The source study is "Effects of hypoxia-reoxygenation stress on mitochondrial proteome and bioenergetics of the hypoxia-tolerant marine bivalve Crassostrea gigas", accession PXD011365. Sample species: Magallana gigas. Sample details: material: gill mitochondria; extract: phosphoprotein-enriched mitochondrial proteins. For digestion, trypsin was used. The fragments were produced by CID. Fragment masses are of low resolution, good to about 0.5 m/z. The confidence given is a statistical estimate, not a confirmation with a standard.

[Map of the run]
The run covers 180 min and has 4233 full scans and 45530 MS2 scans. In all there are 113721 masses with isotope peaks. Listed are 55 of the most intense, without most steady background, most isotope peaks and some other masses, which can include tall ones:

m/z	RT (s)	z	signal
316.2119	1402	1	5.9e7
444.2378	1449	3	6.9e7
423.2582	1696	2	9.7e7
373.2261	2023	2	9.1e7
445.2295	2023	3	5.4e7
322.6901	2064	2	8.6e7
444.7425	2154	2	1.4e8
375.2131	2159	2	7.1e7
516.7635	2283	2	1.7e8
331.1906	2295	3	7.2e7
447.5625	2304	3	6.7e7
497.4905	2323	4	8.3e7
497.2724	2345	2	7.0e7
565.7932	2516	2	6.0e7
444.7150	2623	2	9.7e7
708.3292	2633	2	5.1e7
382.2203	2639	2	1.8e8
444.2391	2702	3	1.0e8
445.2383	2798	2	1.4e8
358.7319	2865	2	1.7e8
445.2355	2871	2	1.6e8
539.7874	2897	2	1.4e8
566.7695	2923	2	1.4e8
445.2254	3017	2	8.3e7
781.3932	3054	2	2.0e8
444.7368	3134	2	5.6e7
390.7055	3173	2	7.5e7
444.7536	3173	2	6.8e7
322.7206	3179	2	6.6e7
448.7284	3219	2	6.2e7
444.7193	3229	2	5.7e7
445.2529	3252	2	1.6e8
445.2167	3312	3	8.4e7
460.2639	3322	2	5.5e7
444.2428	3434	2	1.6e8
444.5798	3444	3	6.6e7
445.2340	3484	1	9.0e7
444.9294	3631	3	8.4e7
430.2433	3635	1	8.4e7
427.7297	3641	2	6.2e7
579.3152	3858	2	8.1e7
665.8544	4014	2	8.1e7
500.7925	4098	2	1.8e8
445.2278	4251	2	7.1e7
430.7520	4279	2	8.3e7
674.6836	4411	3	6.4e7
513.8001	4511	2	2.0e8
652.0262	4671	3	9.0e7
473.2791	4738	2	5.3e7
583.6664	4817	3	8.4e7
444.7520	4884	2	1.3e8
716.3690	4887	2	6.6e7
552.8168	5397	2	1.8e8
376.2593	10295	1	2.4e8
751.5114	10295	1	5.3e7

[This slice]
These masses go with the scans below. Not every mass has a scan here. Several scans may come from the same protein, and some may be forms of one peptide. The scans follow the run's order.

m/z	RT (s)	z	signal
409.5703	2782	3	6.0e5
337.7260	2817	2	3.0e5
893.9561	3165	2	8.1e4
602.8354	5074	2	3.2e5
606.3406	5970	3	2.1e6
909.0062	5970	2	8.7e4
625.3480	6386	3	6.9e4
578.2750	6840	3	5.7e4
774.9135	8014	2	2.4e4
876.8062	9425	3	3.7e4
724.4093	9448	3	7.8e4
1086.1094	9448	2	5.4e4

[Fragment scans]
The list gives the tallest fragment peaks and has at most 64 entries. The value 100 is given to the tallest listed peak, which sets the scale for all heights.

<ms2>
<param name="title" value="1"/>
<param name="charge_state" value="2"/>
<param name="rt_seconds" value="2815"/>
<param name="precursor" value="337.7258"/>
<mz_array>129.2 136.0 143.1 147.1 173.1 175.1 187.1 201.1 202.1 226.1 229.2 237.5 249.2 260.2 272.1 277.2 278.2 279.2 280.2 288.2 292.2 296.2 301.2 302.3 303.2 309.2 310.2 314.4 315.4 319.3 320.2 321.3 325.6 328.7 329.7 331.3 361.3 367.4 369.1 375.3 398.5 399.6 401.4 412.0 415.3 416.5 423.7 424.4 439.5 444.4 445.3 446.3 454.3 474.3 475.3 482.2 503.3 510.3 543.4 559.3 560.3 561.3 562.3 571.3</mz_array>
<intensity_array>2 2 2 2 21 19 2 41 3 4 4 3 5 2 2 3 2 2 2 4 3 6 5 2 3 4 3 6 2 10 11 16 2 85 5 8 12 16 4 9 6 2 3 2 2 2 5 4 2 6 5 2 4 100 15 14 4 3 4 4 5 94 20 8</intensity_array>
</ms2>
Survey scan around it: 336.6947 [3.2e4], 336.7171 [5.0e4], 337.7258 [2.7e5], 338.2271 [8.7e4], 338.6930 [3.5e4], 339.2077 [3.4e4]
Candidate sequences: no peptide assigned

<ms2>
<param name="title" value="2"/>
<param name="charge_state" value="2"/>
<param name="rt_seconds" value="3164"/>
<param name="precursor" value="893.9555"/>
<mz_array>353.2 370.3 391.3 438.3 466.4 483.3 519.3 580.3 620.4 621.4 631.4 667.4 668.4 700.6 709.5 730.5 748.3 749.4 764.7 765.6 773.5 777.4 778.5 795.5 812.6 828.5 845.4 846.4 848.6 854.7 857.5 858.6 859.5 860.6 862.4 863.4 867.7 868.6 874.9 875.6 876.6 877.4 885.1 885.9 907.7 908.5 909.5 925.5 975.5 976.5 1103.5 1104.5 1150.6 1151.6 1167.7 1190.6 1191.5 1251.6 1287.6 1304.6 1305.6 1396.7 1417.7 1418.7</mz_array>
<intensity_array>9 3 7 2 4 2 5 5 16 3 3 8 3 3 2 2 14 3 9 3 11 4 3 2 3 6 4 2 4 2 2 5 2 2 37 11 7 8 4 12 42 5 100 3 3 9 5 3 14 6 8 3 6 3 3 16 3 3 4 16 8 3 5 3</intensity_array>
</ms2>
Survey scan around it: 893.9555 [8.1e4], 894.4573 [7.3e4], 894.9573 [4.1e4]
Candidate sequences:
- QLQINSQINQTQSER, probability 0.99
From: STAT transcription factor protein interaction domain-containing protein (A0A8W8NC03, Magallana gigas)
Interpreted peaks: {"b3-NH3": 353.2, "b3": 370.3, "y3": 391.3, "b4-NH3": 466.4, "b4": 483.3, "y4": 519.3, "b5-NH3": 580.3, "y5": 620.4, "y5 13C": 621.4, "b6-NH3": 667.4, "b6-NH3 13C": 668.4, "y12^2": 709.5, "y6": 748.3, "y6 13C": 749.4, "y13-H2O^2": 764.7, "y13^2": 773.5, "y7-NH3": 845.4, "y7-NH3 13C": 846.4, "y7": 862.4, "y7 13C": 863.4, "p-H2O^2": 885.1, "b8-NH3": 908.5, "b8-NH3 13C": 909.5, "b8": 925.5, "y8": 975.5, "y8 13C": 976.5, "y9": 1103.5, "y9 13C": 1104.5, "b10-NH3": 1150.6, "b10-NH3 13C": 1151.6, "b10": 1167.7, "y10": 1190.6, "y10 13C": 1191.5, "b11-NH3": 1251.6, "y11-NH3": 1287.6, "y11": 1304.6, "y11 13C": 1305.6, "b12": 1396.7, "y12": 1417.7, "y12 13C": 1418.7}

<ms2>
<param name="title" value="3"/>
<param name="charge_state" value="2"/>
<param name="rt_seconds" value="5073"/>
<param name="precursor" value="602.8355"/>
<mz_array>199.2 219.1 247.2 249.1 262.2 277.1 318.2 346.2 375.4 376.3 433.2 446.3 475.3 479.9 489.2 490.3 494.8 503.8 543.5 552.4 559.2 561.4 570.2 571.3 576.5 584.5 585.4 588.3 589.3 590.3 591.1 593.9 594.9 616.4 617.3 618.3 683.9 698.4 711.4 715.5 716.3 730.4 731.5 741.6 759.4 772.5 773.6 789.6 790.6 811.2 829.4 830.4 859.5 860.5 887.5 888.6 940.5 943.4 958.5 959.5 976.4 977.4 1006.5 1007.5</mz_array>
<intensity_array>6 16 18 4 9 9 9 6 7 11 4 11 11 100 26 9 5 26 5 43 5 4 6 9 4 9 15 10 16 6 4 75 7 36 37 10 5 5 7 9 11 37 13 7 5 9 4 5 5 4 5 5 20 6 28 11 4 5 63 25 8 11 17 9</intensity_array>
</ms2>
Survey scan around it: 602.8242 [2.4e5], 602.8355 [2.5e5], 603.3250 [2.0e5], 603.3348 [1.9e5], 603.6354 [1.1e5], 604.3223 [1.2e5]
Candidate sequences:
- FVAN(deam)GVGLAISR, probability 0.95
From: Proteasome subunit beta (CGI_10010305, K1QBT2, Magallana gigas)
Interpreted peaks: {"a2": 219.1, "b2": 247.2, "y2": 262.2, "b3": 318.2, "y3": 375.4, "b4": 433.2, "y4": 446.3, "y10^2": 479.9, "b5": 490.3, "y5": 559.2, "b6-H2O": 571.3, "b6": 589.3, "b6 13C": 590.3, "p-H2O^2": 593.9, "y6": 616.4, "y7-NH3": 698.4, "y7": 715.5, "b8": 759.4, "y8": 772.5, "y8 13C": 773.6, "b9": 830.4, "y9": 887.5, "y9 13C": 888.6, "y10-H2O": 940.5, "b10": 943.4, "y10": 958.5, "y10 13C": 959.5}

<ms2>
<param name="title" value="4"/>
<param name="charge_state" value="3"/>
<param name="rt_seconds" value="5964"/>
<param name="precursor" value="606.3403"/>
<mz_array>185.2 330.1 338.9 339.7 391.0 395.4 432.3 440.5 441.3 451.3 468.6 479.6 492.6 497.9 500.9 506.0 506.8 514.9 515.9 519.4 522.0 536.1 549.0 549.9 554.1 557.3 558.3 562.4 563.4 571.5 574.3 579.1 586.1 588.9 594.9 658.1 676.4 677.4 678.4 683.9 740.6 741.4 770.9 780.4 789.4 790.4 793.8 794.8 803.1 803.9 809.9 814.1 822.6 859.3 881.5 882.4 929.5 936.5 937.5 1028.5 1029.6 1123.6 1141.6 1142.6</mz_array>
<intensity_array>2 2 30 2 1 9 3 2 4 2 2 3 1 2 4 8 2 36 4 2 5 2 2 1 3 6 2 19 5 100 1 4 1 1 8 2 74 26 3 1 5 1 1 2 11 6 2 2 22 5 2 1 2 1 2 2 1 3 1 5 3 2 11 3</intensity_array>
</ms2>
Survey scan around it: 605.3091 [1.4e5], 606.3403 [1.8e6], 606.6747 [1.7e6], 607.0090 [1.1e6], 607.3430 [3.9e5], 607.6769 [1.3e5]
Candidate sequences:
- VLARPDQTFLPQIYR, probability 0.99
From: Prohibitin (A0A8W8K0N9, Magallana gigas)
Interpreted peaks: {"y5^2": 338.9, "y6^2": 395.4, "b8-H2O^2": 432.3, "b8^2": 441.3, "b9^2": 514.9, "b10-H2O^2": 562.4, "b10^2": 571.5, "y4": 579.1, "y5": 676.4, "y5 13C": 677.4, "b13^2": 740.6, "b7": 780.4, "y6": 789.4, "y6 13C": 790.4, "y13-H2O^2": 793.8, "y13^2": 803.1, "b8": 881.5, "b8 13C": 882.4, "y7": 936.5, "y7 13C": 937.5, "b9": 1028.5, "b9 13C": 1029.6, "b10": 1141.6, "b10 13C": 1142.6}

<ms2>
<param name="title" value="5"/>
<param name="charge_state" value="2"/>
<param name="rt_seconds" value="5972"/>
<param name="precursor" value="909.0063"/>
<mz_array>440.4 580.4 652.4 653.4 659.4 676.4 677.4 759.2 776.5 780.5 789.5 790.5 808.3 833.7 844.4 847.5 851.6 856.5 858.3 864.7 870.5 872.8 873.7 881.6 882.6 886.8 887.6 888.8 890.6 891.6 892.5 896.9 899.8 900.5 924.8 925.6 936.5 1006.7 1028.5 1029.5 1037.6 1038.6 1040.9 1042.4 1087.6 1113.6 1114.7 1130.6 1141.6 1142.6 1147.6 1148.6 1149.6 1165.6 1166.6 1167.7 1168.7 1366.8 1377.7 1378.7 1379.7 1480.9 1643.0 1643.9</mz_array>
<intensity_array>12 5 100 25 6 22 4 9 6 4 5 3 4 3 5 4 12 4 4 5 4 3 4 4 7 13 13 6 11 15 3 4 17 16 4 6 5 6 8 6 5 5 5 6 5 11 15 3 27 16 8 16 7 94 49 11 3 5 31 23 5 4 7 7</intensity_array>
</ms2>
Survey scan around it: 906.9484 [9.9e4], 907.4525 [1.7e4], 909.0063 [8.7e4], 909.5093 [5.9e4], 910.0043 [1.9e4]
The same neutral mass as scan 4, at another charge and at about the same time. Recurring here: scan 4's b7, b8, b9, b10, y5, y6 and y7.
Candidate sequences:
- VLARPDQTFLPQIYR, probability 0.99
From: Prohibitin (A0A8W8K0N9, Magallana gigas)
Interpreted peaks: {"b4": 440.4, "b6": 652.4, "b6 13C": 653.4, "y5-NH3": 659.4, "y5": 676.4, "y5 13C": 677.4, "b7": 780.5, "y6": 789.5, "y6 13C": 790.5, "b8": 881.6, "p-H2O^2": 899.8, "y7": 936.5, "b9": 1028.5, "b9 13C": 1029.5, "y8": 1037.6, "a10": 1113.6, "b10": 1141.6, "b10 13C": 1142.6, "y9-H2O": 1147.6, "y9-NH3": 1148.6, "y9-NH3 13C": 1149.6, "y9": 1165.6, "y9 13C": 1166.6, "b12": 1366.8, "y11": 1377.7, "y11 13C": 1378.7, "b14": 1643.0, "b14 13C": 1643.9}

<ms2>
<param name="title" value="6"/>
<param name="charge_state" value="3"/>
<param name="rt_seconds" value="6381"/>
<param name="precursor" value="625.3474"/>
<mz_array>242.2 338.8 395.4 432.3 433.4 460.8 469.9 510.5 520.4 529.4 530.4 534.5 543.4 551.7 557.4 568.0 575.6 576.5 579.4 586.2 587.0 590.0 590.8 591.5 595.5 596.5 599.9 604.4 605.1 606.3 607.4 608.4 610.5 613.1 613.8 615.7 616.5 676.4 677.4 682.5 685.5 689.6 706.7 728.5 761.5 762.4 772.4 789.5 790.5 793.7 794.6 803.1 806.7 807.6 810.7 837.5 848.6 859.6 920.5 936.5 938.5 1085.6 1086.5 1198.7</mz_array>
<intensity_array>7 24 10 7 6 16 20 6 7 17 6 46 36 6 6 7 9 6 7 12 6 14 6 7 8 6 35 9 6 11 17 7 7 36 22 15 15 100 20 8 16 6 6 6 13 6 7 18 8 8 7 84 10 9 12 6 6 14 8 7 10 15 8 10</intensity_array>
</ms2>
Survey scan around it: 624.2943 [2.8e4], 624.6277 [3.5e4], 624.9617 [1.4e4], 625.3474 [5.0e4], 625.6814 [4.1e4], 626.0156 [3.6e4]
Against scan 4, the neutral mass is about 57.02 Da heavier. Recurring here: scan 4's y4, y5, y5^2, y6, y6^2, y7 and y13^2. Shifted by that mass, divided by the ion's charge: scan 4's b7 to 837.5, b8 to 938.5, b8^2 to 469.9, b9 to 1085.6, b9^2 to 543.4.
Candidate sequences:
- (cam)-VLARPDQTFLPQIYR, probability 0.80
From: Prohibitin (A0A8W8K0N9, Magallana gigas), if the peptide is right
Interpreted peaks: {"a2": 242.2, "y5^2": 338.8, "y6^2": 395.4, "b8-H2O^2": 460.8, "b8^2": 469.9, "b9-H2O^2": 534.5, "b9^2": 543.4, "y4": 579.4, "b10^2": 599.9, "y5": 676.4, "y5 13C": 677.4, "y11^2": 689.6, "y6-NH3": 772.4, "y6": 789.5, "y6 13C": 790.5, "y13^2": 803.1, "b7": 837.5, "y14^2": 859.6, "b8-H2O": 920.5, "y7": 936.5, "b8": 938.5, "b9": 1085.6, "b9 13C": 1086.5, "b10": 1198.7}

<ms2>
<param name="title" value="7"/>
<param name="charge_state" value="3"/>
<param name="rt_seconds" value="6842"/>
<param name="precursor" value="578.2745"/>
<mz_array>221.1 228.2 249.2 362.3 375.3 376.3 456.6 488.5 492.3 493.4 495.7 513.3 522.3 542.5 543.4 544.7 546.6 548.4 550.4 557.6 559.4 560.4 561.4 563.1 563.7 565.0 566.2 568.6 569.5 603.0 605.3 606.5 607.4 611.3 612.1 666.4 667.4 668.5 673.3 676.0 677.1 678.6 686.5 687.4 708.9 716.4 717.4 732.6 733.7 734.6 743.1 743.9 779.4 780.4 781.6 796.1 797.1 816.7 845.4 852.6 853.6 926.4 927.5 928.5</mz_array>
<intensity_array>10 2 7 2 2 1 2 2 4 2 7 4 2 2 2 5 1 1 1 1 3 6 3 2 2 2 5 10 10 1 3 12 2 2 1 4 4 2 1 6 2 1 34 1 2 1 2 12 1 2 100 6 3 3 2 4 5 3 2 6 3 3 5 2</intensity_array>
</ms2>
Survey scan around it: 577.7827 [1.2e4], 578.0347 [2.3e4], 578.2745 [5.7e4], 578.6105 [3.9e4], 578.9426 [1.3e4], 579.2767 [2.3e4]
Candidate sequences:
- TFLC(cam)WINEEDHLR, probability 0.99
From: Arginine kinase (A0A8W8JJL1, Magallana gigas)
Interpreted peaks: {"a2": 221.1, "b2": 249.2, "b3": 362.3, "y8^2": 513.3, "y9^2": 606.5, "y10^2": 686.5, "y11^2": 743.1, "y12^2": 816.7}

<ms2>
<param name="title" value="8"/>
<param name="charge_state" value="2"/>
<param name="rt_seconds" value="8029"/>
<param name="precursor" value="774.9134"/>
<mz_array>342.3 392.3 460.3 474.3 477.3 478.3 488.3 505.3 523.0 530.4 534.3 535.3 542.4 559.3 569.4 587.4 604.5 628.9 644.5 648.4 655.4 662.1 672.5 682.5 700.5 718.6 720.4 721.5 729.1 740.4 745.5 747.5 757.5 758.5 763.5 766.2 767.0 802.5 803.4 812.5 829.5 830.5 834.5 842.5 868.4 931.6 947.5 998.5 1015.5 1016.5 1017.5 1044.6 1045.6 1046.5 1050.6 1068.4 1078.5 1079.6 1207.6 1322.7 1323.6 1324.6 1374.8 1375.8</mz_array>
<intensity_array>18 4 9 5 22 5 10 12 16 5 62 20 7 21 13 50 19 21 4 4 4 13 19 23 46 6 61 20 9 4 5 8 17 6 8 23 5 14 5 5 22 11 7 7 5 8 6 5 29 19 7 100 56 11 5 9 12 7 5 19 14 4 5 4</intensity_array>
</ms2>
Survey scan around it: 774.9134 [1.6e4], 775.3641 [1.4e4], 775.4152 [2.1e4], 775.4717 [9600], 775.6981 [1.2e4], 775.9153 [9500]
Candidate sequences:
- ILDYPNIWPYVR, probability 0.99
From: GST C-terminal domain-containing protein (A0A8W8MSH5, Magallana gigas)
Interpreted peaks: {"b3": 342.3, "y7^2": 474.3, "a4": 477.3, "b4-NH3": 488.3, "b4": 505.3, "y8^2": 523.0, "y4": 534.3, "y4 13C": 535.3, "y9^2": 604.5, "y10^2": 662.1, "y11^2": 718.6, "y5": 720.4, "y5 13C": 721.5, "p-H2O^2": 766.2, "b7-NH3": 812.5, "b7": 829.5, "b7 13C": 830.5, "y7": 947.5, "b8-NH3": 998.5, "b8": 1015.5, "b8 13C": 1016.5, "y8": 1044.6, "y8 13C": 1045.6, "y9": 1207.6, "y10": 1322.7, "y10 13C": 1323.6, "b11": 1374.8, "b11 13C": 1375.8}

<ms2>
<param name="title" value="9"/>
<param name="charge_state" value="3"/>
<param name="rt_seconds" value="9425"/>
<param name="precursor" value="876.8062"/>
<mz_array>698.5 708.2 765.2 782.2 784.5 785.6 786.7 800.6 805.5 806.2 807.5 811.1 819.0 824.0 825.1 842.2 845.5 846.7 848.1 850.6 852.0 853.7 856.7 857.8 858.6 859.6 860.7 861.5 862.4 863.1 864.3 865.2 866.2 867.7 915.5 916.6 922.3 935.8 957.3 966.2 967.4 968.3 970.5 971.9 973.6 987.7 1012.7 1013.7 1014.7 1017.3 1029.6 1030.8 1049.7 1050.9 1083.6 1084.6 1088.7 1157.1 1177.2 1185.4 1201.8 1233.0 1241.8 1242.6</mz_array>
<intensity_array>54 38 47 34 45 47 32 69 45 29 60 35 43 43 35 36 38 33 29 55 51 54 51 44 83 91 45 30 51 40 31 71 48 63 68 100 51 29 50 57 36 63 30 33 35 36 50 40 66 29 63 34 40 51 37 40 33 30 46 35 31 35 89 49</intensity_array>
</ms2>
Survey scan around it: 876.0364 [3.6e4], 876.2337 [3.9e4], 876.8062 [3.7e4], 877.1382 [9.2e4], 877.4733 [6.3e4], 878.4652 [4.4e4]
Candidate sequences:
- VADVVVDFLKDVDLANGC(cam)PIDIIK, probability 0.98
From: Uncharacterized protein (A0A8W8M4A4, Magallana gigas)
Interpreted peaks: {"y6 or b7": 698.5, "b14^2": 765.2, "b15^2": 800.6, "b8": 845.5, "y7": 858.6, "y8": 915.5, "y17^2 or b18^2": 966.2, "b19^2": 1014.7, "y9": 1029.6, "y9 13C": 1030.8, "b22^2": 1185.4, "b11": 1201.8, "b23^2": 1241.8}

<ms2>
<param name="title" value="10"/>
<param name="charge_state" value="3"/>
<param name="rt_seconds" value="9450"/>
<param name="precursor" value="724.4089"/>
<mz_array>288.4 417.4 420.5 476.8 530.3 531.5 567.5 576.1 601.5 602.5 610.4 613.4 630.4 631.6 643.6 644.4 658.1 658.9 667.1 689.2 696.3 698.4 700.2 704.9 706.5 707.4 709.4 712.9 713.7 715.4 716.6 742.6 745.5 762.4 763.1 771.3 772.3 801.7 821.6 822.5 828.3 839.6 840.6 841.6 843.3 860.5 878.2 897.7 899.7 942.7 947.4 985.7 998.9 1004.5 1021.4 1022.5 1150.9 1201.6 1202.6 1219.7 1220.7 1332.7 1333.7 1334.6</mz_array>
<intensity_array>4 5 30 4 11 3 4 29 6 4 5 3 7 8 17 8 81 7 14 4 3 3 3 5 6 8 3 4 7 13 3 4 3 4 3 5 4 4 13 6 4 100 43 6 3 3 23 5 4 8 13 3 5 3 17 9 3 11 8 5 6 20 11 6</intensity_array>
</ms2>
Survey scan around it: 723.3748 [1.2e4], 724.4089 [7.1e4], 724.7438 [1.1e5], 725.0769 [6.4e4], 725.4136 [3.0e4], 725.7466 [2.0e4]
Candidate sequences:
- FLVGNVDFEPTIPVLLELR, probability 0.99
From: Uncharacterized protein (A0A8W8M4A4, Magallana gigas)
Interpreted peaks: {"y7^2": 420.5, "y4": 530.3, "y10^2": 576.1, "b11^2": 610.4, "b6-NH3": 613.4, "b6": 630.4, "y5": 643.6, "y5 13C": 644.4, "b12-H2O^2": 658.1, "b12^2": 667.1, "b13^2": 715.4, "y6": 742.6, "b7": 745.5, "b15^2 or y7-H2O": 821.6, "y7": 839.6, "y7 13C": 840.6, "y15^2 or b16^2": 878.2, "b17^2": 942.7, "y17-H2O^2 or y17-NH3^2": 947.4, "b9": 1021.4, "b9 13C": 1022.5, "y10": 1150.9, "b11-H2O": 1201.6, "b11": 1219.7, "b12": 1332.7, "b12 13C": 1333.7}

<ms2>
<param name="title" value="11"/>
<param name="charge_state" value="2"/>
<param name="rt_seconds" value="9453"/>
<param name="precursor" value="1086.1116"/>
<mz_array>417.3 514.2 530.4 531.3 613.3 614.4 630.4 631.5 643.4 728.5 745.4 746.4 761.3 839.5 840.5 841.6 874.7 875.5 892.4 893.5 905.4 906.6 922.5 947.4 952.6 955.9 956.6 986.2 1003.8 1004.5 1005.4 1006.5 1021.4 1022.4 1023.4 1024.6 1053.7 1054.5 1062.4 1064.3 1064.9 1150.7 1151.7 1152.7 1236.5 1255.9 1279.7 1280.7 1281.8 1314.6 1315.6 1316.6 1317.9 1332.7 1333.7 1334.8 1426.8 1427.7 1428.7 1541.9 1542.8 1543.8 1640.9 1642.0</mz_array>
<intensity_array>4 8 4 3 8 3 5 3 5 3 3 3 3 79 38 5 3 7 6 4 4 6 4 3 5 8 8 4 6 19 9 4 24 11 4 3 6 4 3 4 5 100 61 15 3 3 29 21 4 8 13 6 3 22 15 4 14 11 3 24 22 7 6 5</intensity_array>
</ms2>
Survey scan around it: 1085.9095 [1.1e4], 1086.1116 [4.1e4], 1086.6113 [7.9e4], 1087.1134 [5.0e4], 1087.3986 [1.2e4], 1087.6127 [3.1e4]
Same neutral mass as scan 10, at another charge and at about the same time. Recurring here: scan 10's b6, b7, b9, b12, y4, y5, y7 and y10.
Candidate sequences:
- FLVGNVDFEPTIPVLLELR, probability 0.99
From: Uncharacterized protein (A0A8W8M4A4, Magallana gigas)
Interpreted peaks: {"b5-NH3": 514.2, "y4": 530.4, "b5": 531.3, "b6-NH3": 613.3, "b6-NH3 13C": 614.4, "b6": 630.4, "y5": 643.4, "b7-NH3": 728.5, "b7": 745.4, "y7": 839.5, "y7 13C": 840.5, "b8-NH3": 875.5, "b8": 892.4, "b8 13C": 893.5, "y16^2": 906.6, "y8": 952.6, "y17^2": 955.9, "b9-NH3": 1004.5, "b9-NH3 13C": 1005.4, "b9": 1021.4, "b9 13C": 1022.4, "y9": 1053.7, "y9 13C": 1054.5, "y10": 1150.7, "y10 13C": 1151.7, "y11": 1279.7, "y11 13C": 1280.7, "b12-H2O": 1314.6, "b12-NH3": 1315.6, "b12-NH3 13C": 1316.6, "b12": 1332.7, "b12 13C": 1333.7, "y12": 1426.8, "y12 13C": 1427.7, "y13": 1541.9, "y13 13C": 1542.8, "y14": 1640.9}

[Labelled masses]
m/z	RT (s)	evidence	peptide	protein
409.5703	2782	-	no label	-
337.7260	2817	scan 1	no label	-
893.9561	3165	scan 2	QLQINSQINQTQSER	STAT transcription factor protein interaction domain-containing protein (A0A8W8NC03)
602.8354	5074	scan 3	FVAN(deam)GVGLAISR	Proteasome subunit beta (K1QBT2)
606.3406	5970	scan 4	VLARPDQTFLPQIYR	Prohibitin (A0A8W8K0N9)
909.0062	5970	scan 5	VLARPDQTFLPQIYR	Prohibitin (A0A8W8K0N9)
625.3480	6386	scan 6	(cam)-VLARPDQTFLPQIYR (uncertain)	Prohibitin (A0A8W8K0N9), if the peptide is right
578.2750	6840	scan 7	TFLC(cam)WINEEDHLR	Arginine kinase (A0A8W8JJL1)
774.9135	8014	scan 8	ILDYPNIWPYVR	GST C-terminal domain-containing protein (A0A8W8MSH5)
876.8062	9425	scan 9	VADVVVDFLKDVDLANGC(cam)PIDIIK	Uncharacterized protein (A0A8W8M4A4)
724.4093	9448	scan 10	FLVGNVDFEPTIPVLLELR	Uncharacterized protein (A0A8W8M4A4)
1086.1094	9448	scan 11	FLVGNVDFEPTIPVLLELR	Uncharacterized protein (A0A8W8M4A4)

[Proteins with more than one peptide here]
- Scans 9, 10 and 11: 2 peptides of Uncharacterized protein (A0A8W8M4A4, Magallana gigas). These scans cover residues 64-82 and 169-192 of its 516 residues.